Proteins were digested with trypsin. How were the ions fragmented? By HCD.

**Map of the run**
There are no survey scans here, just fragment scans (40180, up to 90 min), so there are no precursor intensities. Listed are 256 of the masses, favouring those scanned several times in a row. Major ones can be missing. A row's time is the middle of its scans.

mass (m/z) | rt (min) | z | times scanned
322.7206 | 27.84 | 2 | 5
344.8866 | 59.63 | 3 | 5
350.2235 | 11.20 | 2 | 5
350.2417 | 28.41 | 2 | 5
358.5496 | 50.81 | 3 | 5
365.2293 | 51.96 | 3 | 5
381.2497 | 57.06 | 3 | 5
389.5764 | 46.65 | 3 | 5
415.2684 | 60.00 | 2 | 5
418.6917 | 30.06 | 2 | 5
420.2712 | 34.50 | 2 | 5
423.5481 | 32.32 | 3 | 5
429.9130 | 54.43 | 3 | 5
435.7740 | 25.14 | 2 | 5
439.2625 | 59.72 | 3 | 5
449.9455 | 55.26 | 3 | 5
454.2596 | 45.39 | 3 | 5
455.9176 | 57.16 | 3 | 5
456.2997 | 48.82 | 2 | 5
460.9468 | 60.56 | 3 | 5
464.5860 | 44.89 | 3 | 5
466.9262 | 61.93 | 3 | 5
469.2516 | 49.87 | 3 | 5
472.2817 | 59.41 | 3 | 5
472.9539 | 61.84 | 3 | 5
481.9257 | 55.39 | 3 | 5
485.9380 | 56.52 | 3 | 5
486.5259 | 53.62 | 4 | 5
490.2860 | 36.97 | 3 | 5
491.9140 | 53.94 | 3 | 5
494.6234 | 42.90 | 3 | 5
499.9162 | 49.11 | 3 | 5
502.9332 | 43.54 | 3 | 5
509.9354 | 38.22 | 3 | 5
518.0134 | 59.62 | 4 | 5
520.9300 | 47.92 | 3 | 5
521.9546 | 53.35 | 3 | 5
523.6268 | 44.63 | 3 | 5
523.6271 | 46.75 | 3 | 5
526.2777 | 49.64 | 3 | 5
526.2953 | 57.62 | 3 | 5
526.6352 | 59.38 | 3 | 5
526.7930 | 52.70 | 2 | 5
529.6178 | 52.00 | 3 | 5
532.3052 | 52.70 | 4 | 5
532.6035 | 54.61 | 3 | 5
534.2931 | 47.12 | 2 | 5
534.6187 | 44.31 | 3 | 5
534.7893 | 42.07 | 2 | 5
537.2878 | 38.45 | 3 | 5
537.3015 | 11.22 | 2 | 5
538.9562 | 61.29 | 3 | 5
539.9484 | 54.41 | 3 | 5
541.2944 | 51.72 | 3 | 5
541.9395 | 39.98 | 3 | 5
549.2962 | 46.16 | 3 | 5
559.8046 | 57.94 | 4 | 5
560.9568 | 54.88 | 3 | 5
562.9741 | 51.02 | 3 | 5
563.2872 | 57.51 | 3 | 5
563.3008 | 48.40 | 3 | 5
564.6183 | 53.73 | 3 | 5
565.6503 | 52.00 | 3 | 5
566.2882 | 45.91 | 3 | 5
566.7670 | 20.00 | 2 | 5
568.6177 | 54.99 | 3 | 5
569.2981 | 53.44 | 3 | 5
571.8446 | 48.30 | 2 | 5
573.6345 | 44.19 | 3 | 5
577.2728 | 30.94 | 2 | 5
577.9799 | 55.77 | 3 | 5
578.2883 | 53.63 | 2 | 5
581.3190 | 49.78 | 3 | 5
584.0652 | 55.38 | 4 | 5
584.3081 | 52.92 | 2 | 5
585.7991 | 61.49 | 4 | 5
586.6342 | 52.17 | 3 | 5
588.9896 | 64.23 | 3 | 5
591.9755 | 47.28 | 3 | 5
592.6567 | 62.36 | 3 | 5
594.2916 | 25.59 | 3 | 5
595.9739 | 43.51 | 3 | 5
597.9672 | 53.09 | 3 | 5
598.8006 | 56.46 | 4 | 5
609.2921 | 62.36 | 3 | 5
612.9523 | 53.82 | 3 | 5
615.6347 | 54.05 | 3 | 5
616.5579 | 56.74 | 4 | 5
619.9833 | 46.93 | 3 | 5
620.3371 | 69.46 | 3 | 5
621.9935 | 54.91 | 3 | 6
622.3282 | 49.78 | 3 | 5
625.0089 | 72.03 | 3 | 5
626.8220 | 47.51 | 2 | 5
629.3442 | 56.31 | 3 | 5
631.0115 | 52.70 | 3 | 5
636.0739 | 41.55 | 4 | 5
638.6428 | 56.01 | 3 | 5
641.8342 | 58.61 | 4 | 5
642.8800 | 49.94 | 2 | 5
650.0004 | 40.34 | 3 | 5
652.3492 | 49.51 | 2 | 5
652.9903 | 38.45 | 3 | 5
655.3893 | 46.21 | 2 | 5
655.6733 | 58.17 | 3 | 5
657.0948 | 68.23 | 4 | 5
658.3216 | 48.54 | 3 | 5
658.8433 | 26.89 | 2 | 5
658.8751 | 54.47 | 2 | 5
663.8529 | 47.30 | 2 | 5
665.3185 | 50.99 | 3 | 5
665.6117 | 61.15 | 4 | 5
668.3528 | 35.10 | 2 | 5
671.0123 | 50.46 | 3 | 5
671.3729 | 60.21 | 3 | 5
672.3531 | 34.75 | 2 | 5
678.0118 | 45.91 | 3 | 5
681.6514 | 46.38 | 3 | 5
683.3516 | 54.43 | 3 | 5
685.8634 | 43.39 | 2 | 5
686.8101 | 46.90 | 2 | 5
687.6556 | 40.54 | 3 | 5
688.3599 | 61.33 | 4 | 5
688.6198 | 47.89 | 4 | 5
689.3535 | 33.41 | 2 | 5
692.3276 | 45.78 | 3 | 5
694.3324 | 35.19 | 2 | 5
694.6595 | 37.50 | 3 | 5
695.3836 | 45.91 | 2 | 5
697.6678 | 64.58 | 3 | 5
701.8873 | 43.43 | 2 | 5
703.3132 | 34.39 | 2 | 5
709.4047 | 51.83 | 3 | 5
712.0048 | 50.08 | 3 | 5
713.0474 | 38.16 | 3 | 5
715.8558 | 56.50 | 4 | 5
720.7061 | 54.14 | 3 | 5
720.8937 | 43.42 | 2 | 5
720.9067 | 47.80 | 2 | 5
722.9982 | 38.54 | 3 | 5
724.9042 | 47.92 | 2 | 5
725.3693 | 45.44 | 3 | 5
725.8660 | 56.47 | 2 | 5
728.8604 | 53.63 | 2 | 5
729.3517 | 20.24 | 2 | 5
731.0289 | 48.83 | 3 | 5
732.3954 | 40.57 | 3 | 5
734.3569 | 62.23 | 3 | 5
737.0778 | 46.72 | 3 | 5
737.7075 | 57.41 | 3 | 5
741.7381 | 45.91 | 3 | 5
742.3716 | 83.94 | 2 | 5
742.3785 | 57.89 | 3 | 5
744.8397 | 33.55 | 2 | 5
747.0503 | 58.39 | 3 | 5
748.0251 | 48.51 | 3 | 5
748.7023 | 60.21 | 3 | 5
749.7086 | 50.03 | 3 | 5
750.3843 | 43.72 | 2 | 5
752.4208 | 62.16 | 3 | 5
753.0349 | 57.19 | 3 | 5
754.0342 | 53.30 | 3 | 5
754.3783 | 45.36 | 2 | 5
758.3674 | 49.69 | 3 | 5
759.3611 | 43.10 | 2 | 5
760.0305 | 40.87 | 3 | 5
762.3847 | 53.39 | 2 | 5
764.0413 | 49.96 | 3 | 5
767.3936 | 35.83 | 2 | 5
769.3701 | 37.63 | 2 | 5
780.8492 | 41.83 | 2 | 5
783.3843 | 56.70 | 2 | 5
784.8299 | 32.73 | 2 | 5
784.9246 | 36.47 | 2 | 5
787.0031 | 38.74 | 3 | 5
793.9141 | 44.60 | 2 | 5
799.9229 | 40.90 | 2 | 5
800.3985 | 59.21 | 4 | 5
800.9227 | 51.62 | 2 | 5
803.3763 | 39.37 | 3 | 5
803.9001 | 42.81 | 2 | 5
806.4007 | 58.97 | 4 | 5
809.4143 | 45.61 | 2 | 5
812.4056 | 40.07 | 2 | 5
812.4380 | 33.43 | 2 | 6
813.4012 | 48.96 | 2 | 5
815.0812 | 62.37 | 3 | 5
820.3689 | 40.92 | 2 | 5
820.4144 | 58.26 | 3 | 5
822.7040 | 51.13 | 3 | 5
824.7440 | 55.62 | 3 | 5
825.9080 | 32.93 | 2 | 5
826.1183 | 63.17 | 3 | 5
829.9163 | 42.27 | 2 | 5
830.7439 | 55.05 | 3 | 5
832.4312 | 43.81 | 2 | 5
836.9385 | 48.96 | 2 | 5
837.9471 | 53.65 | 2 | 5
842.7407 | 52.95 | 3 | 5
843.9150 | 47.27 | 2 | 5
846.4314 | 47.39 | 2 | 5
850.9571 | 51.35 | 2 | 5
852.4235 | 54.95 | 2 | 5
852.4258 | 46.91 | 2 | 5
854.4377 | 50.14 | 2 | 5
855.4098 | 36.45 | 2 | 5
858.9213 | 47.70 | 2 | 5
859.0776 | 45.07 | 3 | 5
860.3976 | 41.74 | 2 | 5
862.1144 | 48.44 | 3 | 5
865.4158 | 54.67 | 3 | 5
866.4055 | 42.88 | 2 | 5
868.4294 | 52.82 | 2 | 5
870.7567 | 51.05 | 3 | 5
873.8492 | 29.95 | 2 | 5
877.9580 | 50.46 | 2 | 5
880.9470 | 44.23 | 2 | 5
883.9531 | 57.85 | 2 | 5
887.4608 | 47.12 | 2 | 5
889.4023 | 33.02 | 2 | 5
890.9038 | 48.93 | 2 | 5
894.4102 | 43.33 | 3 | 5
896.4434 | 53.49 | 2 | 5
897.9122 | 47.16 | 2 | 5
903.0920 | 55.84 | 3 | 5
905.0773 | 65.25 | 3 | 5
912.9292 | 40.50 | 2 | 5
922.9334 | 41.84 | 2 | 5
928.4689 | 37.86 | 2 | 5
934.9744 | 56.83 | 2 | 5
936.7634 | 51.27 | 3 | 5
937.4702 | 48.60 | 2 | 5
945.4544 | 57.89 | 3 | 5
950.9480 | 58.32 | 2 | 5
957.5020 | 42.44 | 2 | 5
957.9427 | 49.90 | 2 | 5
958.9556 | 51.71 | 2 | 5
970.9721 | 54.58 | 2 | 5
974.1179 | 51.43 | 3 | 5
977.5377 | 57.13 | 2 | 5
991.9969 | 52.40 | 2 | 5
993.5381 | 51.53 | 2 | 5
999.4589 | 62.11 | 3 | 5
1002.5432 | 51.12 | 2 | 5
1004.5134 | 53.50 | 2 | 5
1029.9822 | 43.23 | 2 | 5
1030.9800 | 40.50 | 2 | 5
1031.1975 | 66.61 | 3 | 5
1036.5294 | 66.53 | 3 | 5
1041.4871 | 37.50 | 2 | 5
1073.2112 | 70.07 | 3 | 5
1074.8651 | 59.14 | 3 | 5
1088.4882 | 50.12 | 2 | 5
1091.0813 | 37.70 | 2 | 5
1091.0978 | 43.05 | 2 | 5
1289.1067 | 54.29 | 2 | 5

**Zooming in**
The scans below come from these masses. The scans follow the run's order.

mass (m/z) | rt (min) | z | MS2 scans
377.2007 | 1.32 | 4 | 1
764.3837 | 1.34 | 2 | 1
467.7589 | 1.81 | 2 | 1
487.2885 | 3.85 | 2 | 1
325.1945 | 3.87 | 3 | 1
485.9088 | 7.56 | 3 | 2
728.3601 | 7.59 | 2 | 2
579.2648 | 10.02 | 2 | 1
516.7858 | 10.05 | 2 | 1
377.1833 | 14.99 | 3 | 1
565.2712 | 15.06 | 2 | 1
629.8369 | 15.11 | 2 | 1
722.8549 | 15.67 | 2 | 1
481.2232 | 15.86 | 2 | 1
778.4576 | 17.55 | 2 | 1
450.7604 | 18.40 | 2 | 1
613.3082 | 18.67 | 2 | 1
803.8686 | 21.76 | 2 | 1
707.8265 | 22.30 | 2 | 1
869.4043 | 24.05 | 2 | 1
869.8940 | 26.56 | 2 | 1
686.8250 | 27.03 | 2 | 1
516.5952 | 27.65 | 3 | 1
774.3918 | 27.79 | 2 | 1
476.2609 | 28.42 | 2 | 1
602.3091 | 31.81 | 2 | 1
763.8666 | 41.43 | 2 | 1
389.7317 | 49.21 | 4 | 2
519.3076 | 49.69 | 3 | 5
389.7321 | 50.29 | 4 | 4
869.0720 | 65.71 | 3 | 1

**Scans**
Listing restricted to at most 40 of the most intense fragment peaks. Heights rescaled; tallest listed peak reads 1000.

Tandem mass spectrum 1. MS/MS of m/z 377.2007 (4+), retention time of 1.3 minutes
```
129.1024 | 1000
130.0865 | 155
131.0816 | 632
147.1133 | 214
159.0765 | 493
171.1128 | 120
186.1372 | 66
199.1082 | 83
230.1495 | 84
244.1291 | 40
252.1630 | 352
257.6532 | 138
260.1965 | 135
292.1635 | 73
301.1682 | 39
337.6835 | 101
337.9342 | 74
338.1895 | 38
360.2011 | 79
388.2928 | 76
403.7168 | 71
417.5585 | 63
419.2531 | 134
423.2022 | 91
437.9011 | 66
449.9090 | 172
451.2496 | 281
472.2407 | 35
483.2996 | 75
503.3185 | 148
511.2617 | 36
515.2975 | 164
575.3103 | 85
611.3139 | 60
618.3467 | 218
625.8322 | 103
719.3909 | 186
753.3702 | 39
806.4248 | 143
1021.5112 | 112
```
Sequence: GTPTKGSASTDDKLK (confidence 99%)
Matched peaks:
  129.1024 y1-H2O
  130.0865 y1-NH3
  131.0816 a2
  147.1133 y1
  159.0765 b2
  171.1128 internal TP-CO
  186.1372 y3-NH3++
  199.1082 internal TP
  230.1495 internal TK
  244.1291 internal DK
  252.1630 y4++
  260.1965 y2
  337.6835 y13++++
  337.9342 y13++++ iso1
  360.2011 y6++
  388.2928 y3
  403.7168 y7++
  417.5585 y12+++
  449.9090 y13+++
  472.2407 internal DDKL
  503.3185 y4
  511.2617 y10++
  575.3103 y11++
  611.3139 b7-H2O
  618.3467 y5
  625.8322 y12++
  719.3909 y6
  806.4248 y7
  1021.5112 y10

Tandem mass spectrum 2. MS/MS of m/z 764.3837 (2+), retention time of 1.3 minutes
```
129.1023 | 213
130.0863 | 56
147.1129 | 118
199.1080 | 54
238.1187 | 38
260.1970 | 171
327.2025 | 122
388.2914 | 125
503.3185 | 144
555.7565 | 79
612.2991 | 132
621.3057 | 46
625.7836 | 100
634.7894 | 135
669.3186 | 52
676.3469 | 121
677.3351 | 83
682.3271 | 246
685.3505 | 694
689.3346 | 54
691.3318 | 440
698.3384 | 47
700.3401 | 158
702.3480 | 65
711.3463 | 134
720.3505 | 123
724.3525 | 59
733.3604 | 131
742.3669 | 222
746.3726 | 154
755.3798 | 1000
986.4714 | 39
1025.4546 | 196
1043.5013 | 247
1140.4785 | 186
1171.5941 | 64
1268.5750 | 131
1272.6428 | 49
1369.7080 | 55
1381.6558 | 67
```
Relative to scan 1, this peptide measures about 21.98 Da heavier. The peaks in common include that scan's y1, y2, y3 and y4. Shifted by that mass: that scan's y10 to 1043.5013.
Sequence: GTPTKGSASTDDKLK plus a sodium ion in place of a proton (+21.982 Da), site not determined (confidence 90%)
Matched peaks:
  129.1023 y1-H2O
  130.0863 y1-NH3
  147.1129 y1
  199.1080 internal TP
  238.1187 b3-H2O
  260.1970 y2
  327.2025 internal PTK
  388.2914 y3
  503.3185 y4
  612.2991 b7-NH3
  625.7836 b13-H2O++
  634.7894 b13++
  676.3469 y13-H2O++
  682.3271 b14-H2O++
  685.3505 y13++
  691.3318 b14++
  724.3525 y6-NH3
  755.3798 p-H2O++
  986.4714 y9
  1025.4546 b11
  1043.5013 y10
  1140.4785 b12
  1171.5941 y11
  1268.5750 b13
  1272.6428 y12
  1381.6558 b14

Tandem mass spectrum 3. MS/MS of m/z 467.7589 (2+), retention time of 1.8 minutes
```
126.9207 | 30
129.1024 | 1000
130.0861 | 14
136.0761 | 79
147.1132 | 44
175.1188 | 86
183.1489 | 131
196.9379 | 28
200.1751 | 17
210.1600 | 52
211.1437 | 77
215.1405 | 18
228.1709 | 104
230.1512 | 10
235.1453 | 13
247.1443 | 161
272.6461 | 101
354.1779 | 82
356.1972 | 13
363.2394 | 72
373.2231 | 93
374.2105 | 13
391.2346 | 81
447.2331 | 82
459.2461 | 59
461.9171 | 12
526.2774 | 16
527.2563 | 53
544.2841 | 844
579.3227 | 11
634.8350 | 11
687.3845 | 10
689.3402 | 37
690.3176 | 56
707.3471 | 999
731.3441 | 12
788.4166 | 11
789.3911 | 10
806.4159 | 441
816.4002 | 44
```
Sequence: KVYPSANR (confidence 85%); else anything else (confidence 15%)
Matched peaks:
  136.0761 immonium Y
  175.1188 y1
  200.1751 a2
  210.1600 b2-H2O
  211.1437 b2-NH3
  228.1709 b2
  272.6461 y5++
  354.1779 y6++
  363.2394 a3
  373.2231 b3-H2O
  374.2105 b3-NH3
  391.2346 b3
  447.2331 y4
  459.2461 p-NH3++
  526.2774 y5-H2O
  527.2563 y5-NH3
  544.2841 y5
  689.3402 y6-H2O
  690.3176 y6-NH3
  707.3471 y6
  789.3911 y7-NH3
  806.4159 y7

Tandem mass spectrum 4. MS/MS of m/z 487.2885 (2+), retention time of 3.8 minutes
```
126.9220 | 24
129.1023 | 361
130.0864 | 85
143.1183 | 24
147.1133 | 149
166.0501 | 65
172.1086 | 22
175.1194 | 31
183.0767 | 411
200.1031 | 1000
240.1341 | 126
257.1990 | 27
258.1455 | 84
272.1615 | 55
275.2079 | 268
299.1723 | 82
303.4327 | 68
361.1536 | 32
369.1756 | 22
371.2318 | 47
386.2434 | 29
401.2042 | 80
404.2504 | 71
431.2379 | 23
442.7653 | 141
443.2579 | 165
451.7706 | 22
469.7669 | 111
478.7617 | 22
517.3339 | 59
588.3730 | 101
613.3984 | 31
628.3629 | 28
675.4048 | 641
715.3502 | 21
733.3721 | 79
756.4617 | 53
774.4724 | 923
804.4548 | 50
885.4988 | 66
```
Sequence: AQVSALEKK (confidence 99%)
Matched peaks:
  129.1023 y1-H2O
  130.0864 y1-NH3
  147.1133 y1
  172.1086 a2
  183.0767 b2-NH3
  200.1031 b2
  240.1341 internal EK-H2O
  257.1990 y2-H2O
  258.1455 internal EK
  272.1615 internal SAL
  275.2079 y2
  299.1723 b3
  369.1756 b4-NH3
  371.2318 internal LEK
  386.2434 y3-H2O
  401.2042 internal SALE
  404.2504 y3
  442.7653 y8-H2O++
  443.2579 y8-NH3++
  451.7706 y8++
  517.3339 y4
  588.3730 y5
  675.4048 y6
  756.4617 y7-H2O
  774.4724 y7
  885.4988 y8-NH3

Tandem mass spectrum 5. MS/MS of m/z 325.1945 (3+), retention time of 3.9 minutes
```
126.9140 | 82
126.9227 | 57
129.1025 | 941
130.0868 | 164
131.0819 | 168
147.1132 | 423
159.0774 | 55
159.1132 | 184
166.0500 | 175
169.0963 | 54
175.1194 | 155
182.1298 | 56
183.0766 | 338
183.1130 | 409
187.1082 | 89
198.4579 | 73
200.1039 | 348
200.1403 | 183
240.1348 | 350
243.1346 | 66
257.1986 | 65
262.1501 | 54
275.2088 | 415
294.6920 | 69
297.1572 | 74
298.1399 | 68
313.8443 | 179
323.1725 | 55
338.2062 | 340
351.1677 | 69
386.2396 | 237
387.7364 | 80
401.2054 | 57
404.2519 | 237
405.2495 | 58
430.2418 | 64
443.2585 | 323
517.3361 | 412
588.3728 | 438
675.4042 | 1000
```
The same neutral mass as scan 4, in a different charge state and at about the same time. Recurring here: scan 4's b2, y1, y2, y3, y4, y5 and y6.
Sequence: AQVSALEKK (confidence 99%)
Matched peaks:
  129.1025 y1-H2O
  130.0868 y1-NH3
  131.0819 internal SA-CO
  147.1132 y1
  159.0774 internal SA
  159.1132 internal VS-CO
  169.0963 internal VS-H2O
  183.0766 b2-NH3
  187.1082 internal VS
  200.1039 b2
  243.1346 internal LE
  257.1986 y2-H2O
  275.2088 y2
  294.6920 y5++
  338.2062 y6++
  386.2396 y3-H2O
  387.7364 y7++
  401.2054 internal SALE
  404.2519 y3
  443.2585 y8-NH3++
  517.3361 y4
  588.3728 y5
  675.4042 y6

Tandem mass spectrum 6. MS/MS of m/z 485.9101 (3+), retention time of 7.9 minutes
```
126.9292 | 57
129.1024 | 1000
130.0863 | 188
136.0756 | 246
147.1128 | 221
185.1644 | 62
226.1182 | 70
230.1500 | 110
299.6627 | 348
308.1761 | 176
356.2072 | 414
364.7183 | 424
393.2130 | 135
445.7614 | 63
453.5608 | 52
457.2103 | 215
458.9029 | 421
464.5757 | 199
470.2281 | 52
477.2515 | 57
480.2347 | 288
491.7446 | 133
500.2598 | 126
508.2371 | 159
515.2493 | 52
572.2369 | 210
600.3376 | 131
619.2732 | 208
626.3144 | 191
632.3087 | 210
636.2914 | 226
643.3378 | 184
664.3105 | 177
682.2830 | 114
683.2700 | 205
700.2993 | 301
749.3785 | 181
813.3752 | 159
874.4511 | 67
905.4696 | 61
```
Sequence: KDDKGVIQDYM[Oxidation]K (confidence 99%)
Matched peaks:
  129.1024 y1-H2O
  130.0863 y1-NH3
  136.0756 immonium Y
  147.1128 y1
  226.1182 b2-H2O
  230.1500 y2-CH4SO
  393.2130 y3-CH4SO
  457.2103 y3
  464.5757 p-CH4SO+++
  470.2281 b4-NH3
  480.2347 p-NH3+++
  491.7446 b9-NH3++
  500.2598 b9++
  508.2371 y4-CH4SO
  572.2369 y4
  626.3144 b6-NH3
  632.3087 y11-CH4SO++
  643.3378 b6
  664.3105 y11++
  682.2830 y5-H2O
  683.2700 y5-NH3
  700.2993 y5
  749.3785 y6-CH4SO
  813.3752 y6
  905.4696 y8-CH4SO

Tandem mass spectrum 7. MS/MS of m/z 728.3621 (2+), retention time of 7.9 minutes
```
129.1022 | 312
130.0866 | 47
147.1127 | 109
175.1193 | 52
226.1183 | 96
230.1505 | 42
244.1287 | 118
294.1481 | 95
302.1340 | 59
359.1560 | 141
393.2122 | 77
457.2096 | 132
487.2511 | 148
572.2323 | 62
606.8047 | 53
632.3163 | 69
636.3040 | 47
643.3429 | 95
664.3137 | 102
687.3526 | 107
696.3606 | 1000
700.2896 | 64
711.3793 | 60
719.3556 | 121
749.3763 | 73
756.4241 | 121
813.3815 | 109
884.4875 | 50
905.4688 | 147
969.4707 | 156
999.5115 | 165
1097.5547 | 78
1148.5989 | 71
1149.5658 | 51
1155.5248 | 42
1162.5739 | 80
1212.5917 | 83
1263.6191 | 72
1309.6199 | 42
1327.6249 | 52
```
The same neutral mass as scan 6, in a different charge state and at about the same time. Shared peaks include scan 6's b6, y1, y3, y4, y6 and y11++.
Sequence: KDDKGVIQDYM[Oxidation]K (confidence 99%)
Matched peaks:
  129.1022 y1-H2O
  130.0866 y1-NH3
  147.1127 y1
  226.1183 b2-H2O
  230.1505 y2-CH4SO
  244.1287 b2
  294.1481 y2
  359.1560 b3
  393.2122 y3-CH4SO
  457.2096 y3
  487.2511 b4
  572.2323 y4
  606.8047 y10++
  632.3163 y11-CH4SO++
  643.3429 b6
  664.3137 y11++
  696.3606 p-CH4SO++
  719.3556 p-H2O++
  756.4241 b7
  813.3815 y6
  884.4875 b8
  905.4688 y8-CH4SO
  969.4707 y8
  999.5115 b9
  1148.5989 y10-CH4SO
  1162.5739 b10
  1212.5917 y10
  1263.6191 y11-CH4SO
  1309.6199 b11
  1327.6249 y11

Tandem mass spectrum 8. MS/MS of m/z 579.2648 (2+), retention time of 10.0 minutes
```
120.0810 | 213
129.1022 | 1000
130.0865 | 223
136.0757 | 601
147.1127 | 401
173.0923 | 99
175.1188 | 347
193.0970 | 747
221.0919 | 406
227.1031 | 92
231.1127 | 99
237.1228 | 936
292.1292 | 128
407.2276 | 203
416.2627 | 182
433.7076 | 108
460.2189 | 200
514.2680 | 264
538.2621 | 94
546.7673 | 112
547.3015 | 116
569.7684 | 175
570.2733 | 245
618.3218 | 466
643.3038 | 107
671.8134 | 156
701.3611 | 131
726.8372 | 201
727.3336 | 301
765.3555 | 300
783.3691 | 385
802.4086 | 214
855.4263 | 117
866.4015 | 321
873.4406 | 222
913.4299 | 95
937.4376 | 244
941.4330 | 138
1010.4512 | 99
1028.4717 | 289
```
Sequence: GYATM[Oxidation]SDIQR (confidence 99%)
Matched peaks:
  136.0757 immonium Y
  173.0923 internal AT
  175.1188 y1
  193.0970 a2
  221.0919 b2
  292.1292 b3
  416.2627 y3
  433.7076 y7++
  460.2189 y8-H2O++
  514.2680 y4-NH3
  618.3218 y5
  701.3611 y6-CH4SO
  765.3555 y6
  802.4086 y7-CH4SO
  866.4015 y7
  873.4406 y8-CH4SO
  937.4376 y8

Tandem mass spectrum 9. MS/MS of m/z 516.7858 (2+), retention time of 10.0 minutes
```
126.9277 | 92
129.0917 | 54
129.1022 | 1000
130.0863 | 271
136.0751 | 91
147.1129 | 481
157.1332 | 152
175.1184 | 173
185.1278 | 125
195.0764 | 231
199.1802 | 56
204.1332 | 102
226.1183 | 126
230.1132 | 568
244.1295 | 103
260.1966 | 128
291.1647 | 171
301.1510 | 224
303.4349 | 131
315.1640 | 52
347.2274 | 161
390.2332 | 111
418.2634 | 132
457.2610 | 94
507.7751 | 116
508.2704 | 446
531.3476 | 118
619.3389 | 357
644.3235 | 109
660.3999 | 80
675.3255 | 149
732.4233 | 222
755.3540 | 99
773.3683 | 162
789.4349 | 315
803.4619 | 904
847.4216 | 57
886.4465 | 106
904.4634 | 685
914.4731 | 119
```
Sequence: KDEEIASLK (confidence 90%)
Matched peaks:
  129.1022 y1-H2O
  130.0863 y1-NH3
  147.1129 y1
  226.1183 b2-H2O
  244.1295 b2
  260.1966 y2
  347.2274 y3
  418.2634 y4
  507.7751 p-H2O++
  508.2704 p-NH3++
  531.3476 y5
  660.3999 y6
  755.3540 b7-H2O
  773.3683 b7
  789.4349 y7
  886.4465 b8
  904.4634 y8

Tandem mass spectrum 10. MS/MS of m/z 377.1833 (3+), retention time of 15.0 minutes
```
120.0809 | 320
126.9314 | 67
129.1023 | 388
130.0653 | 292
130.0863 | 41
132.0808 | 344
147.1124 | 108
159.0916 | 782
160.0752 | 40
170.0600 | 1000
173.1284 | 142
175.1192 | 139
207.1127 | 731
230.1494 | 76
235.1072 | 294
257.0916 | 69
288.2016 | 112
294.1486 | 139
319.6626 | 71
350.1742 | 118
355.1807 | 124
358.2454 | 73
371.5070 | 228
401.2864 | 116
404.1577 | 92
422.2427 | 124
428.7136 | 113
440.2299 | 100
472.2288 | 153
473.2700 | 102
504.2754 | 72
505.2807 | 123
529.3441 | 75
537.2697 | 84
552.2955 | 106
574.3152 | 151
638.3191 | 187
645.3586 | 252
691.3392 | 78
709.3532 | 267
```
Sequence: WSFATDKM[Oxidation]K (confidence 99%)
Matched peaks:
  120.0809 immonium F
  129.1023 y1-H2O
  130.0863 y1-NH3
  147.1124 y1
  159.0916 immonium W
  230.1494 y2-CH4SO
  294.1486 y2
  319.6626 y5++
  355.1807 y6++
  358.2454 y3-CH4SO
  371.5070 p-NH3+++
  422.2427 y3
  428.7136 y7++
  440.2299 y8-CH4SO++
  472.2288 y8++
  473.2700 y4-CH4SO
  537.2697 y4
  574.3152 y5-CH4SO
  638.3191 y5
  645.3586 y6-CH4SO
  691.3392 y6-H2O
  709.3532 y6

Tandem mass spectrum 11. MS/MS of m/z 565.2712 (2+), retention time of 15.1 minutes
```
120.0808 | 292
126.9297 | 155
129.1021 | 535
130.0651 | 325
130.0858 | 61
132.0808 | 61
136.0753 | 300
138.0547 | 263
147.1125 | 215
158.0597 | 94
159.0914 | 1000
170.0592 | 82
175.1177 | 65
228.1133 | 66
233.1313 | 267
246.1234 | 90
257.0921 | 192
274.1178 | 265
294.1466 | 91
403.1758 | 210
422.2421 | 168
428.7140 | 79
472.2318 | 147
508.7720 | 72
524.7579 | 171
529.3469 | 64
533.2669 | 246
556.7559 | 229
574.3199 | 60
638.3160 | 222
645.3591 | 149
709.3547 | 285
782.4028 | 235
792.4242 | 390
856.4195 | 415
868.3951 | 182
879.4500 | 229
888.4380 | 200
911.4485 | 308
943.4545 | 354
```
The same neutral mass as scan 10, in a different charge state and at about the same time. The peaks in common include that scan's y1, y2, y3, y5, y6, y7++ and y8++.
Sequence: WSFATDKM[Oxidation]K (confidence 99%)
Matched peaks:
  120.0808 immonium F
  129.1021 y1-H2O
  130.0858 y1-NH3
  147.1125 y1
  159.0914 immonium W
  246.1234 a2
  274.1178 b2
  294.1466 y2
  403.1758 b3-H2O
  422.2421 y3
  428.7140 y7++
  472.2318 y8++
  533.2669 p-CH4SO++
  556.7559 p-NH3++
  574.3199 y5-CH4SO
  638.3160 y5
  645.3591 y6-CH4SO
  709.3547 y6
  792.4242 y7-CH4SO
  856.4195 y7
  879.4500 y8-CH4SO
  943.4545 y8

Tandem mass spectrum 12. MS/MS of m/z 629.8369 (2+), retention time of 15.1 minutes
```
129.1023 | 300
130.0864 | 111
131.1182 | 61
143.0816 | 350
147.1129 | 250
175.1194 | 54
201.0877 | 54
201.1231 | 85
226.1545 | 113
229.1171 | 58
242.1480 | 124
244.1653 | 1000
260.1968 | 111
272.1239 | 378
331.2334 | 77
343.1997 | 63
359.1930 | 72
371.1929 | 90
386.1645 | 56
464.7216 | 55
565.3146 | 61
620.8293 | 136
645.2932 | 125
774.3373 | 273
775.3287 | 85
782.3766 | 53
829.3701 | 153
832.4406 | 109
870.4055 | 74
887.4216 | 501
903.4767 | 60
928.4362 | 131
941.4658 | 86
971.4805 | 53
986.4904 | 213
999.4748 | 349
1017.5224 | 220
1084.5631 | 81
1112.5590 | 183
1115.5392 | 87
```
Sequence: EGRVEEEVALK (confidence 99%)
Matched peaks:
  129.1023 y1-H2O
  130.0864 y1-NH3
  147.1129 y1
  260.1968 y2
  331.2334 y3
  464.7216 b8++
  565.3146 y10++
  620.8293 p-H2O++
  829.3701 b7
  928.4362 b8
  971.4805 a9
  999.4748 b9
  1084.5631 a10
  1112.5590 b10

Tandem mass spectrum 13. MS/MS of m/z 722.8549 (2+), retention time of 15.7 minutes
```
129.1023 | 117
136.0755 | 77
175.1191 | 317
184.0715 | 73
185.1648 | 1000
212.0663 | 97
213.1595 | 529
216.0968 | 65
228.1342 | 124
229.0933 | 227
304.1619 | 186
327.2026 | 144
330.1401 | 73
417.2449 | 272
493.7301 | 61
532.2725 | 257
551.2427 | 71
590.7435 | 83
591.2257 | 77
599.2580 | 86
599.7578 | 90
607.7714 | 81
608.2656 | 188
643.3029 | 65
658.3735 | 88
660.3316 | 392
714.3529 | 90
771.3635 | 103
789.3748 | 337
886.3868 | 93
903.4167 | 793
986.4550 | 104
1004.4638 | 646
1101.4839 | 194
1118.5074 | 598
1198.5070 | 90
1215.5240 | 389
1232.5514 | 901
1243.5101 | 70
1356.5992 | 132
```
Sequence: VLNNTNEQDLER (confidence 99%)
Matched peaks:
  175.1191 y1
  185.1648 a2
  213.1595 b2
  216.0968 internal NT
  228.1342 internal LN
  229.0933 internal NN
  304.1619 y2
  327.2026 b3
  330.1401 internal NNT
  417.2449 y3
  493.7301 y8-H2O++
  532.2725 y4
  551.2427 y9-NH3++
  607.7714 y10-H2O++
  608.2656 y10-NH3++
  643.3029 y5-NH3
  660.3316 y5
  771.3635 y6-H2O
  789.3748 y6
  886.3868 y7-NH3
  903.4167 y7
  986.4550 y8-H2O
  1004.4638 y8
  1101.4839 y9-NH3
  1118.5074 y9
  1215.5240 y10-NH3
  1232.5514 y10

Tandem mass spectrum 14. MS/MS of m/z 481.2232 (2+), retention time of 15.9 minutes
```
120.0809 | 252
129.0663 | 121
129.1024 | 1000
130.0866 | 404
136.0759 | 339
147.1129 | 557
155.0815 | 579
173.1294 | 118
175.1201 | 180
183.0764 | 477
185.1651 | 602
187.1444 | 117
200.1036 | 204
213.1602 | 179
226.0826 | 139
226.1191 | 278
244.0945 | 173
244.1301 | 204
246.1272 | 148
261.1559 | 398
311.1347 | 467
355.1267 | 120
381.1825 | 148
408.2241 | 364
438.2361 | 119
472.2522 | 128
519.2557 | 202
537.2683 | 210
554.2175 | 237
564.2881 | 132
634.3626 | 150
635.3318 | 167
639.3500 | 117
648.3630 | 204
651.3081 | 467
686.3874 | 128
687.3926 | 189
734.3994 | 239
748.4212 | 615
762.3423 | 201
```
Sequence: [Gln->pyro-Glu]-QAQNEFNK (confidence 99%)
Matched peaks:
  120.0809 immonium F
  129.1024 y1-H2O
  130.0866 y1-NH3
  147.1129 y1
  155.0815 a2
  183.0764 b2
  200.1036 internal AQ
  226.0826 internal NE-H2O
  244.0945 internal NE
  244.1301 y2-NH3
  261.1559 y2
  311.1347 b3
  381.1825 y6-H2O++
  408.2241 y3
  519.2557 y4-H2O
  537.2683 y4
  554.2175 b5
  651.3081 y5
  762.3423 y6-NH3

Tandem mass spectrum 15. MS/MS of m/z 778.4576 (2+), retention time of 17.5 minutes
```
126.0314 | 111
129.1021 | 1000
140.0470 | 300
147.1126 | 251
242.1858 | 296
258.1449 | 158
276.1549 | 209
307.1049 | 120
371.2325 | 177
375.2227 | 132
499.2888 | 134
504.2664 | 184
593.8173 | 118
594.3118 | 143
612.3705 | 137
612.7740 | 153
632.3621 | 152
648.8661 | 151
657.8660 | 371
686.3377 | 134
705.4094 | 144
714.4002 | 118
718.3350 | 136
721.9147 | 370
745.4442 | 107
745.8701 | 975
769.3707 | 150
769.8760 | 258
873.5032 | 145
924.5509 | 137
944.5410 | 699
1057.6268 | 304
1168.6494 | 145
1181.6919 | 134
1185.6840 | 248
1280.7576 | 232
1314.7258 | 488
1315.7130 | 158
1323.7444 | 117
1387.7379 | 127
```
Sequence: LKEQIAQLKEVEK (confidence 99%)
Matched peaks:
  129.1021 y1-H2O
  147.1126 y1
  242.1858 b2
  258.1449 y2-H2O
  276.1549 y2
  371.2325 b3
  375.2227 y3
  499.2888 b4
  504.2664 y4
  612.3705 b5
  632.3621 y5
  648.8661 y11-H2O++
  657.8660 y11++
  705.4094 b12++
  721.9147 y12++
  745.4442 y6
  873.5032 y7
  924.5509 b8
  944.5410 y8
  1057.6268 y9
  1168.6494 y10-NH3
  1181.6919 b10
  1185.6840 y10
  1280.7576 b11
  1314.7258 y11

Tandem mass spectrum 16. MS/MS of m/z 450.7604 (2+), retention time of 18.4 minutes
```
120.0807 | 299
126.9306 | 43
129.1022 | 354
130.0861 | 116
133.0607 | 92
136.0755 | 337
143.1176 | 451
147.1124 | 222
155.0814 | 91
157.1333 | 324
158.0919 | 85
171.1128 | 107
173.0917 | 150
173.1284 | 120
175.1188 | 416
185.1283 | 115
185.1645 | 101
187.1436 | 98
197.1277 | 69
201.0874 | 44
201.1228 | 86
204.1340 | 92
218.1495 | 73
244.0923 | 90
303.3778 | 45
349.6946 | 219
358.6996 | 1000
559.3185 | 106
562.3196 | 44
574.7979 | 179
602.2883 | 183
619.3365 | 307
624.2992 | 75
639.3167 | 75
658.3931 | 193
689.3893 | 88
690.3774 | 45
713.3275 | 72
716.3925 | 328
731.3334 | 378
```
Sequence: ALPGTSIGGK (confidence 99%)
Matched peaks:
  129.1022 y1-H2O
  130.0861 y1-NH3
  147.1124 y1
  157.1333 a2
  185.1283 b2
  204.1340 y2
  349.6946 y8-H2O++
  358.6996 y8++
  562.3196 y6
  619.3365 y7
  716.3925 y8

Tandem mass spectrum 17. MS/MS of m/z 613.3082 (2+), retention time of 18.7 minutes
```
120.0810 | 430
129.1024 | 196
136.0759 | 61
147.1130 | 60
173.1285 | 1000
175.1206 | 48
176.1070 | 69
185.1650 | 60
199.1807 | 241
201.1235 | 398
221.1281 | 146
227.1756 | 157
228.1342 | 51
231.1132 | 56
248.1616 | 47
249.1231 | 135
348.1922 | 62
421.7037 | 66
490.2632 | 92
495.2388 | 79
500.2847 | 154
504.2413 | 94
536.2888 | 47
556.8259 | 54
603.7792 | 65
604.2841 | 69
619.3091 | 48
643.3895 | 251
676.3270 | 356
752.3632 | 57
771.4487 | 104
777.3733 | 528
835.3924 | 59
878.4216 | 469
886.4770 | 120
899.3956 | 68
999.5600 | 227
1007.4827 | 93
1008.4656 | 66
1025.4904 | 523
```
Sequence: SIFTTGENQTK (confidence 99%)
Matched peaks:
  120.0810 immonium F
  129.1024 y1-H2O
  147.1130 y1
  173.1285 a2
  201.1235 b2
  221.1281 internal FT-CO
  231.1132 internal FT-H2O
  248.1616 y2
  249.1231 internal FT
  348.1922 b3
  490.2632 y4
  504.2413 y9-H2O++
  619.3091 y5
  676.3270 y6
  777.3733 y7
  878.4216 y8
  1007.4827 y9-H2O
  1008.4656 y9-NH3
  1025.4904 y9

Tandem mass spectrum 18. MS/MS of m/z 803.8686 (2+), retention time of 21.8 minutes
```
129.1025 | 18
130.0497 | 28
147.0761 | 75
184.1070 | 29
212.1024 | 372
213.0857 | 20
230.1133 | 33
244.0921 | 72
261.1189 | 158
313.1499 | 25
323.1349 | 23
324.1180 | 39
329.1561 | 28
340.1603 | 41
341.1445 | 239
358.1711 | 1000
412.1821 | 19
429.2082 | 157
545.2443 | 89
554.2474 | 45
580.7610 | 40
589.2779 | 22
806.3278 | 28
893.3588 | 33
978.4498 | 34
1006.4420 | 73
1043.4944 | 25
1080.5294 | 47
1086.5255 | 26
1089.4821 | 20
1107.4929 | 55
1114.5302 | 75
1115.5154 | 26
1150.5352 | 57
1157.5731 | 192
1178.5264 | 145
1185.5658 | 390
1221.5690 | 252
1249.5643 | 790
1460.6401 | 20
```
Sequence: RGDLM[Oxidation]GC[Carbamidomethyl]SITAAPNQ (confidence 99%)
Matched peaks:
  130.0497 y1-NH3
  147.0761 y1
  184.1070 internal PN-CO
  212.1024 internal PN
  244.0921 y2-NH3
  261.1189 y2
  329.1561 b3
  340.1603 y3-H2O
  341.1445 y3-NH3
  358.1711 y3
  412.1821 y4-NH3
  429.2082 y4
  545.2443 b10-H2O++
  554.2474 b10++
  580.7610 b11-H2O++
  589.2779 b5
  806.3278 b7
  893.3588 b8
  978.4498 a9
  1006.4420 b9
  1043.4944 b10-CH4SO
  1089.4821 b10-H2O
  1107.4929 b10
  1114.5302 b11-CH4SO
  1150.5352 a11
  1178.5264 b11
  1185.5658 b12-CH4SO
  1221.5690 a12
  1249.5643 b12

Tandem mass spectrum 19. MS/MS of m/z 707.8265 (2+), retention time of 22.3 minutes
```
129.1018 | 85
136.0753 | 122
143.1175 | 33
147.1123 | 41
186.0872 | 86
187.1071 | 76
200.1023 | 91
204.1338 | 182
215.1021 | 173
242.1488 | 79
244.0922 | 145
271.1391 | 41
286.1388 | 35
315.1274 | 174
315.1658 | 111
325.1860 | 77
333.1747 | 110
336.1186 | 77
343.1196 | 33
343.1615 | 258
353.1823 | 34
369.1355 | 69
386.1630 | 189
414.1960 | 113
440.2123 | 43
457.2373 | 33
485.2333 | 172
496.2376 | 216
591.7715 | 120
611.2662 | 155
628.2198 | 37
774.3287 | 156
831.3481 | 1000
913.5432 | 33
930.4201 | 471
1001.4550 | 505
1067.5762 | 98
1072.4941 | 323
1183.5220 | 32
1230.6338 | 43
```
Sequence: VDQAAVGYDYEGK (confidence 99%)
Matched peaks:
  129.1018 y1-H2O
  136.0753 immonium Y
  147.1123 y1
  187.1071 a2
  200.1023 internal QA
  204.1338 y2
  215.1021 b2
  242.1488 internal AAV
  244.0922 internal DQ
  271.1391 internal QAA
  315.1274 internal DQA
  315.1658 a3
  333.1747 y3
  336.1186 internal GYD
  343.1615 b3
  386.1630 internal DQAA
  414.1960 b4
  457.2373 a5
  485.2333 b5
  496.2376 y4
  591.7715 y11-H2O++
  611.2662 y5
  774.3287 y6
  831.3481 y7
  930.4201 y8
  1001.4550 y9
  1072.4941 y10
  1183.5220 y11-NH3

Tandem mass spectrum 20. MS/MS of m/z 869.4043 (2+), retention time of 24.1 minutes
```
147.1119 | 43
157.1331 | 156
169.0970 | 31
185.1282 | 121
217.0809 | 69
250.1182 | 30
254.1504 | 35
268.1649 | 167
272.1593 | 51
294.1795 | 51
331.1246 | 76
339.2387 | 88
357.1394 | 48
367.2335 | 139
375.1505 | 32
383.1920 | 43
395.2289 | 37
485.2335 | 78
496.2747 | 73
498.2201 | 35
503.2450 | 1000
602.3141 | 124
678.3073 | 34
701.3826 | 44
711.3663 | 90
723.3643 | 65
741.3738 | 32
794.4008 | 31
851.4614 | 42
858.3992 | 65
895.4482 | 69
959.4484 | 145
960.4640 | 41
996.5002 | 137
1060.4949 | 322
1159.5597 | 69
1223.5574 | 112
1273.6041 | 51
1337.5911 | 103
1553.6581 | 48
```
Sequence: ALSENYTTM[Oxidation]SQTTFK (confidence 99%)
Matched peaks:
  147.1119 y1
  157.1331 a2
  185.1282 b2
  254.1504 b3-H2O
  272.1593 b3
  294.1795 y2
  331.1246 internal SEN
  383.1920 b4-H2O
  395.2289 y3
  496.2747 y4
  498.2201 b5-NH3
  678.3073 b6
  711.3663 y6
  794.4008 y7-CH4SO
  858.3992 y7
  895.4482 y8-CH4SO
  959.4484 y8
  996.5002 y9-CH4SO
  1060.4949 y9
  1159.5597 y10-CH4SO
  1223.5574 y10
  1273.6041 y11-CH4SO
  1337.5911 y11
  1553.6581 y13

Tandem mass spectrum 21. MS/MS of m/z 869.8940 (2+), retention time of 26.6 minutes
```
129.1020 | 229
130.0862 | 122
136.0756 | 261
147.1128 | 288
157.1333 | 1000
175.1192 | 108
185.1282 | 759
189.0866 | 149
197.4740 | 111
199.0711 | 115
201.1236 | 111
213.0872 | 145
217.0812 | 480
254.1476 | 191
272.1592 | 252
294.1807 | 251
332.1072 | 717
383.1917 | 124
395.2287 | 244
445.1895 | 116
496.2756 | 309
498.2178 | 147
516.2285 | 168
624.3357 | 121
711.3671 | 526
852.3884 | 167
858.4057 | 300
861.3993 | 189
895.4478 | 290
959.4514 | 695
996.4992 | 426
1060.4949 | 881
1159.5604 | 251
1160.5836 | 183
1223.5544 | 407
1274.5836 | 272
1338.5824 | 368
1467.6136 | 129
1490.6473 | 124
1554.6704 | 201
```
Against scan 20, this peptide measures about 0.98 Da heavier. Shared peaks include scan 20's y2, y3, y4, y6, y7, y8, y9 and y10. Shifted by that mass: scan 20's y11 to 1338.5824, y13 to 1554.6704.
Sequence: ALSEN[Deamidated]YTTM[Oxidation]SQTTFK (confidence 99%)
Matched peaks:
  129.1020 y1-H2O
  130.0862 y1-NH3
  136.0756 immonium Y
  147.1128 y1
  157.1333 a2
  185.1282 b2
  189.0866 internal SE-CO
  199.0711 internal SE-H2O
  201.1236 internal LS
  217.0812 internal SE
  254.1476 b3-H2O
  272.1592 b3
  294.1807 y2
  332.1072 internal SEN[Deamidated]
  383.1917 b4-H2O
  395.2287 y3
  445.1895 internal LSEN[Deamidated]
  496.2756 y4
  498.2178 b5-H2O
  516.2285 b5
  624.3357 y5
  711.3671 y6
  858.4057 y7
  895.4478 y8-CH4SO
  959.4514 y8
  996.4992 y9-CH4SO
  1060.4949 y9
  1159.5604 y10-CH4SO
  1223.5544 y10
  1274.5836 y11-CH4SO
  1338.5824 y11
  1467.6136 y12
  1554.6704 y13

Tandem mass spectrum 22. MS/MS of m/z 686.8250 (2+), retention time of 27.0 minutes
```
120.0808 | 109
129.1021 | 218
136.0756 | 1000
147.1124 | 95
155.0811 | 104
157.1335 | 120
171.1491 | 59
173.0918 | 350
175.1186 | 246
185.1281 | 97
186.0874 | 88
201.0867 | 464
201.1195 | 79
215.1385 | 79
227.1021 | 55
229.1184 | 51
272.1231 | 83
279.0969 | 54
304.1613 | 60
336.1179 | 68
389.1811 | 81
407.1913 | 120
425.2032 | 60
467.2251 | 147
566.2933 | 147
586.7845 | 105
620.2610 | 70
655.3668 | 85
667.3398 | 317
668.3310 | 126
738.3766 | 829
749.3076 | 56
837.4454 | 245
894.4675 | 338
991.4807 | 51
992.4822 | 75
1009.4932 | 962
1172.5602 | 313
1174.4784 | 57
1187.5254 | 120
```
Sequence: AEYN[Deamidated]GVATVYER (confidence 90%)
Matched peaks:
  136.0756 immonium Y
  173.0918 a2
  175.1186 y1
  201.0867 b2
  272.1231 internal N[Deamidated]GV
  279.0969 internal YN[Deamidated]
  304.1613 y2
  336.1179 internal YN[Deamidated]G
  467.2251 y3
  566.2933 y4
  586.7845 y10++
  667.3398 y5
  738.3766 y6
  837.4454 y7
  894.4675 y8
  991.4807 y9-H2O
  1009.4932 y9
  1172.5602 y10

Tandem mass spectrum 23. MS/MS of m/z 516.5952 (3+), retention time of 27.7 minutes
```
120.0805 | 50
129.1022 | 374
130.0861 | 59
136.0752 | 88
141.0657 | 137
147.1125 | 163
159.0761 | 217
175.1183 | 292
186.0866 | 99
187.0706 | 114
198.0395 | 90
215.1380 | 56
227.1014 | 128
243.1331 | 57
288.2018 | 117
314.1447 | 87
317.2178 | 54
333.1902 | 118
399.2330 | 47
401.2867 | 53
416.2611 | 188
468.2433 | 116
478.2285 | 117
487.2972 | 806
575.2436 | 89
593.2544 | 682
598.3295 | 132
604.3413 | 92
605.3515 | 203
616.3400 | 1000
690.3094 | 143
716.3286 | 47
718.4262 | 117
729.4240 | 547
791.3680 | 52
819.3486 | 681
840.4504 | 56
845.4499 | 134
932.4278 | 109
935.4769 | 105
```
Sequence: DAKYDPELEAQIR (confidence 99%)
Matched peaks:
  136.0752 immonium Y
  159.0761 a2
  175.1183 y1
  187.0706 b2
  215.1380 internal EL-CO
  227.1014 internal PE
  243.1331 internal EL
  288.2018 y2
  399.2330 y3-NH3
  416.2611 y3
  478.2285 b4
  487.2972 y4
  575.2436 b5-H2O
  593.2544 b5
  598.3295 y5-H2O
  616.3400 y5
  690.3094 b6
  729.4240 y6
  819.3486 b7
  840.4504 y7-H2O
  932.4278 b8

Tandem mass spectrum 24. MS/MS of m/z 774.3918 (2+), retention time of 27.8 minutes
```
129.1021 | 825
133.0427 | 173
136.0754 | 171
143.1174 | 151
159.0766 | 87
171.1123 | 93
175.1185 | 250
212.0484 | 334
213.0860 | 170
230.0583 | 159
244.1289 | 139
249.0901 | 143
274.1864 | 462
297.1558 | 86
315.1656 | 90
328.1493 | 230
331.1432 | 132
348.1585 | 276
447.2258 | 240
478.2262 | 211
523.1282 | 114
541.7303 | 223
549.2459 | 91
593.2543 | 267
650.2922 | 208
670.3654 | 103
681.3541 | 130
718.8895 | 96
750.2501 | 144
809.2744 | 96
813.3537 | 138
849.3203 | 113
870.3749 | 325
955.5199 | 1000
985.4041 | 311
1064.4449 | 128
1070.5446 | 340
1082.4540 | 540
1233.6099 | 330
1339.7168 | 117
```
The same neutral mass as scan 23, in a different charge state and at about the same time. The peaks in common include scan 23's b4, b5 and y1.
Sequence: DAKYDPELEAQIR (confidence 90%)
Matched peaks:
  136.0754 immonium Y
  159.0766 a2
  175.1185 y1
  297.1558 b3-H2O
  315.1656 b3
  478.2262 b4
  593.2543 b5
  681.3541 y11++
  955.5199 y8
  1070.5446 y9
  1233.6099 y10

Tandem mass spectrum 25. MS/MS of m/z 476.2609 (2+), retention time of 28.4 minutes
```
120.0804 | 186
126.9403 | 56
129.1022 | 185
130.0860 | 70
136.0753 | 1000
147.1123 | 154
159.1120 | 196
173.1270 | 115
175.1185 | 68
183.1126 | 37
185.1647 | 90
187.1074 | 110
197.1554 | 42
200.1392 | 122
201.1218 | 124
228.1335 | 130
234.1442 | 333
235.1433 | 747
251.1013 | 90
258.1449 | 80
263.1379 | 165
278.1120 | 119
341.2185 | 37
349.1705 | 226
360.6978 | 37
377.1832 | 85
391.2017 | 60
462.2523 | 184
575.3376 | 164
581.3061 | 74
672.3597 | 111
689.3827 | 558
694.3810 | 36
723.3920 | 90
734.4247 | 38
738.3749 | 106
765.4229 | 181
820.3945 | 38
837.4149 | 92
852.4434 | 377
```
Sequence: VYNLLDSK (confidence 99%)
Matched peaks:
  129.1022 y1-H2O
  130.0860 y1-NH3
  136.0753 immonium Y
  147.1123 y1
  200.1392 internal NL-CO
  228.1335 internal NL
  234.1442 y2
  235.1433 a2
  263.1379 b2
  278.1120 internal YN
  341.2185 internal NLL
  349.1705 y3
  377.1832 b3
  462.2523 y4
  575.3376 y5
  672.3597 y6-NH3
  689.3827 y6
  852.4434 y7

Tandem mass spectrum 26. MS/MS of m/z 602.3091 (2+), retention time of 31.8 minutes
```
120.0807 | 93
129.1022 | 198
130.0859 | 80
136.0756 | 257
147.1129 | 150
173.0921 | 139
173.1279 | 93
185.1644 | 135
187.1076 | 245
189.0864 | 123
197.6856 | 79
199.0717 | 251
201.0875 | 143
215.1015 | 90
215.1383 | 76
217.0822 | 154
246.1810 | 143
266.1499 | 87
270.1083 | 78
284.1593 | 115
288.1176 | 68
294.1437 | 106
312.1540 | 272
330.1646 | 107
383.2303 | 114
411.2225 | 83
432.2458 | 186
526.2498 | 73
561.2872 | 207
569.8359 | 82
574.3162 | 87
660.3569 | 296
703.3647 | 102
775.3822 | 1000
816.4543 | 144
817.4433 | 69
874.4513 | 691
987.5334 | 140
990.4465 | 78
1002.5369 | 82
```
Sequence: ESIVDVEGEVK (confidence 99%)
Matched peaks:
  129.1022 y1-H2O
  130.0859 y1-NH3
  147.1129 y1
  187.1076 internal VD-CO
  189.0864 a2
  199.0717 b2-H2O
  215.1015 internal VD
  217.0822 b2
  246.1810 y2
  312.1540 b3-H2O
  330.1646 b3
  411.2225 b4-H2O
  432.2458 y4
  526.2498 b5-H2O
  561.2872 y5
  660.3569 y6
  775.3822 y7
  874.4513 y8
  987.5334 y9

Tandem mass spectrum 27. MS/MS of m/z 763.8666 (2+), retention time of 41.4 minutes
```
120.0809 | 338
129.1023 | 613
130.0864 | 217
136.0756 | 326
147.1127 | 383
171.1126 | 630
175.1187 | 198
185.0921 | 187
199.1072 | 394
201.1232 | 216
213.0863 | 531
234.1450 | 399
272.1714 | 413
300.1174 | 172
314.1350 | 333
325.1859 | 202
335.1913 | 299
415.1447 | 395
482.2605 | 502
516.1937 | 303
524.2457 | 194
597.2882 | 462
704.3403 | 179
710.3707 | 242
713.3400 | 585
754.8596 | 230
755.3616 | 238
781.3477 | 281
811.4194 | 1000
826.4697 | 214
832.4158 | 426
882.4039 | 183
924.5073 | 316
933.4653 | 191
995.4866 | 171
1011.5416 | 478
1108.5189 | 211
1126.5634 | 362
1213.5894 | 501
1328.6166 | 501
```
Sequence: TPDSDSITIDFTSK (confidence 99%)
Matched peaks:
  120.0809 immonium F
  129.1023 y1-H2O
  130.0864 y1-NH3
  147.1127 y1
  171.1126 a2
  185.0921 internal PD-CO
  199.1072 b2
  201.1232 internal SI
  213.0863 internal PD
  234.1450 y2
  300.1174 internal PDS
  314.1350 b3
  335.1913 y3
  415.1447 internal PDSD
  482.2605 y4
  516.1937 b5
  597.2882 y5
  704.3403 y13-H2O++
  710.3707 y6
  713.3400 y13++
  754.8596 p-H2O++
  755.3616 p-H2O++ iso1
  811.4194 y7
  924.5073 y8
  1011.5416 y9
  1126.5634 y10
  1213.5894 y11
  1328.6166 y12

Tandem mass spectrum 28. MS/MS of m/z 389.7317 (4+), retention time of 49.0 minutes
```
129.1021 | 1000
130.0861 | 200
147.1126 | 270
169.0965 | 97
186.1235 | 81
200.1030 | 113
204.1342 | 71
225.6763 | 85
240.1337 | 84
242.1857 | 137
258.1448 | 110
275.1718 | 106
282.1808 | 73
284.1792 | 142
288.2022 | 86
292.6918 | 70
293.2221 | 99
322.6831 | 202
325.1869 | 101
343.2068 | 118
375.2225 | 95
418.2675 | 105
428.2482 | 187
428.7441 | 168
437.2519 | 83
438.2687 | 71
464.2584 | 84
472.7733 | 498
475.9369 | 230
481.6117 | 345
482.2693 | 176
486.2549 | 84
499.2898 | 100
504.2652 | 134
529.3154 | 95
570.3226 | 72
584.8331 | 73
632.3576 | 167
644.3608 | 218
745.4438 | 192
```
Same neutral mass as scan 15, at another charge, but 31 min later. The peaks in common include scan 15's b2, b4, y1, y3, y4, y5 and y6.
Sequence: LKEQIAQLKEVEK (confidence 99%)
Matched peaks:
  129.1021 y1-H2O
  130.0861 y1-NH3
  147.1126 y1
  200.1030 internal AQ
  242.1857 b2
  258.1448 y2-H2O
  375.2225 y3
  428.2482 y7-H2O++
  428.7441 y7-NH3++
  437.2519 y7++
  464.2584 y8-NH3++
  472.7733 y8++
  481.6117 y12+++
  486.2549 y4-H2O
  499.2898 b4
  504.2652 y4
  529.3154 y9++
  584.8331 y10-NH3++
  632.3576 y5
  745.4438 y6

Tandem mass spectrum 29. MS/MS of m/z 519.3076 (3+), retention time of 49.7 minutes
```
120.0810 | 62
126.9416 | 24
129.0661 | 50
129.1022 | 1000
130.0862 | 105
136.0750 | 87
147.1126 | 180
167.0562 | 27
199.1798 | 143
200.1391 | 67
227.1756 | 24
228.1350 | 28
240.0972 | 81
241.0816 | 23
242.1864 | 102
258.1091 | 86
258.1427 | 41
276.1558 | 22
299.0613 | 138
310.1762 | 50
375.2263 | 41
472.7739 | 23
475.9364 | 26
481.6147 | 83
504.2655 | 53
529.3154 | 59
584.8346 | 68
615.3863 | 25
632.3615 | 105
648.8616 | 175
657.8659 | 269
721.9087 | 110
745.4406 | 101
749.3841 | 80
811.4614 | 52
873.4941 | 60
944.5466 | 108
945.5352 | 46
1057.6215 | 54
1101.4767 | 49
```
The same neutral mass as scan 15, at another charge, but 32 min later. Recurring here: that scan's y4, y5, y6, y7, y8, y9, y11++ and y12++.
Sequence: LKEQIAQLKEVEK (confidence 99%)
Matched peaks:
  129.1022 y1-H2O
  130.0862 y1-NH3
  147.1126 y1
  240.0972 internal EQ-H2O
  242.1864 b2
  258.1091 internal EQ
  258.1427 y2-H2O
  276.1558 y2
  375.2263 y3
  472.7739 y8++
  481.6147 y12+++
  504.2655 y4
  529.3154 y9++
  584.8346 y10-NH3++
  632.3615 y5
  648.8616 y11-H2O++
  657.8659 y11++
  721.9087 y12++
  745.4406 y6
  811.4614 b7
  873.4941 y7
  944.5466 y8
  1057.6215 y9

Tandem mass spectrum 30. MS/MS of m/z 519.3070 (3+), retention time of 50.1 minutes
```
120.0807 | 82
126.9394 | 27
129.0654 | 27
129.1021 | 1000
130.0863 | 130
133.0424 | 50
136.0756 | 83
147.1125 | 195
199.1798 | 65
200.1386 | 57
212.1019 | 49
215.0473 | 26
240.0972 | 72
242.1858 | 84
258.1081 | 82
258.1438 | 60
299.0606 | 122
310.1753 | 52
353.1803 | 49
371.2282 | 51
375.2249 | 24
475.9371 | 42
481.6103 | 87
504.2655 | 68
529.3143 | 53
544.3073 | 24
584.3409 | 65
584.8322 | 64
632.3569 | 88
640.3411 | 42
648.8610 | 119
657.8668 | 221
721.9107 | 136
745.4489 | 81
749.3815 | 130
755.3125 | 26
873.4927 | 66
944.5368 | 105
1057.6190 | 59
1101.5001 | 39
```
The same neutral mass as scan 15, in a different charge state, but 33 min later. The peaks in common include scan 15's y4, y5, y6, y7, y8, y9, y11++ and y12++.
Sequence: LKEQIAQLKEVEK (confidence 99%)
Matched peaks:
  129.1021 y1-H2O
  130.0863 y1-NH3
  147.1125 y1
  240.0972 internal EQ-H2O
  242.1858 b2
  258.1081 internal EQ
  258.1438 y2-H2O
  371.2282 b3
  375.2249 y3
  481.6103 y12+++
  504.2655 y4
  529.3143 y9++
  584.3409 y10-H2O++
  584.8322 y10-NH3++
  632.3569 y5
  648.8610 y11-H2O++
  657.8668 y11++
  721.9107 y12++
  745.4489 y6
  873.4927 y7
  944.5368 y8
  1057.6190 y9

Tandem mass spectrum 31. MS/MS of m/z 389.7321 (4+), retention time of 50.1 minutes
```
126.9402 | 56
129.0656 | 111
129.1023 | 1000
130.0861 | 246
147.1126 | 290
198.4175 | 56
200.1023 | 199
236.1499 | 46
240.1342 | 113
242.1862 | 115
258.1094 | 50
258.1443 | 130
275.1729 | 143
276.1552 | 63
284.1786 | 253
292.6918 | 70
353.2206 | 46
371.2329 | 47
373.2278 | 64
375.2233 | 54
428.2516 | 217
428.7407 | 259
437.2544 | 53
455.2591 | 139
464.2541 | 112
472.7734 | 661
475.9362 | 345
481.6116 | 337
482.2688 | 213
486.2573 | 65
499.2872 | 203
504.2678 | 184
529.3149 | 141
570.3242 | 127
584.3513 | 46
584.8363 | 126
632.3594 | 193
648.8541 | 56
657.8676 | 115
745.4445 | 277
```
Same neutral mass as scan 30, in a different charge state and at about the same time. Recurring here: scan 30's y1, y3, y4, y5, y6, y9++, y11++ and y12+++.
Sequence: LKEQIAQLKEVEK (confidence 99%)
Matched peaks:
  129.1023 y1-H2O
  130.0861 y1-NH3
  147.1126 y1
  200.1023 internal AQ
  242.1862 b2
  258.1094 internal EQ
  258.1443 y2-H2O
  276.1552 y2
  353.2206 b3-H2O
  371.2329 b3
  373.2278 y6++
  375.2233 y3
  428.2516 y7-H2O++
  428.7407 y7-NH3++
  437.2544 y7++
  472.7734 y8++
  481.6116 y12+++
  486.2573 y4-H2O
  499.2872 b4
  504.2678 y4
  529.3149 y9++
  584.8363 y10-NH3++
  632.3594 y5
  657.8676 y11++
  745.4445 y6

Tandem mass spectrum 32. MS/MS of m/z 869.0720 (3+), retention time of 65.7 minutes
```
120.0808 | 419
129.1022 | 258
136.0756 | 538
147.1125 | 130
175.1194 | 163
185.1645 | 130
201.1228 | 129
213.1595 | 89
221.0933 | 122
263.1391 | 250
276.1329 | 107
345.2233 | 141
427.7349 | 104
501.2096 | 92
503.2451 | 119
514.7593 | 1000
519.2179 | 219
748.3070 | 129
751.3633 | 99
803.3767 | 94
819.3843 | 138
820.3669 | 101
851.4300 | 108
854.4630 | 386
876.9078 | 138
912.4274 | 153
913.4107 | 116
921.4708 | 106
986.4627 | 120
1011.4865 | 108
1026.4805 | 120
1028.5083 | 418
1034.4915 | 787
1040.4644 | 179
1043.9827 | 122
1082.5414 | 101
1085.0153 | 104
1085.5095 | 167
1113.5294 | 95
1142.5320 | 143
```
Sequence: no peptide assigned

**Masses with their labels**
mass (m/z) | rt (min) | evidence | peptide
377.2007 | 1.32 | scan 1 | GTPTKGSASTDDKLK
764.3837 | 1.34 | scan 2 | GTPTKGSASTDDKLK with a sodium ion in place of a proton (+21.982 Da); the site is not settled
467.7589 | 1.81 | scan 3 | KVYPSANR
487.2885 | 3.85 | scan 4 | AQVSALEKK
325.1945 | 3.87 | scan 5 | AQVSALEKK
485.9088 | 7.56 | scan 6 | KDDKGVIQDYM[Oxidation]K
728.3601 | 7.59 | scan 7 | KDDKGVIQDYM[Oxidation]K
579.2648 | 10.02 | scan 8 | GYATM[Oxidation]SDIQR
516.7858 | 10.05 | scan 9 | KDEEIASLK
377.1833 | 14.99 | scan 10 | WSFATDKM[Oxidation]K
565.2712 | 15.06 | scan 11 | WSFATDKM[Oxidation]K
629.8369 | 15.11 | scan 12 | EGRVEEEVALK
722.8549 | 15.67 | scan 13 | VLNNTNEQDLER
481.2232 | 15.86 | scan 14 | [Gln->pyro-Glu]-QAQNEFNK
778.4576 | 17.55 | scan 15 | LKEQIAQLKEVEK
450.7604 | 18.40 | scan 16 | ALPGTSIGGK
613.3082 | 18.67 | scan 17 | SIFTTGENQTK
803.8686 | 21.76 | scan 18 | RGDLM[Oxidation]GC[Carbamidomethyl]SITAAPNQ
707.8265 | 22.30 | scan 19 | VDQAAVGYDYEGK
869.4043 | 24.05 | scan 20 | ALSENYTTM[Oxidation]SQTTFK
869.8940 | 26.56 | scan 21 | ALSEN[Deamidated]YTTM[Oxidation]SQTTFK
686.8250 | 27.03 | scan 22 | AEYN[Deamidated]GVATVYER
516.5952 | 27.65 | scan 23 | DAKYDPELEAQIR
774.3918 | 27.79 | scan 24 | DAKYDPELEAQIR
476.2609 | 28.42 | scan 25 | VYNLLDSK
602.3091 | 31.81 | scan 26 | ESIVDVEGEVK
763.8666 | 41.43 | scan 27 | TPDSDSITIDFTSK
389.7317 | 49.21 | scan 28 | LKEQIAQLKEVEK
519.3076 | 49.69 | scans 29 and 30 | LKEQIAQLKEVEK
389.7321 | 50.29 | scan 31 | LKEQIAQLKEVEK
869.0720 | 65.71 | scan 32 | unknown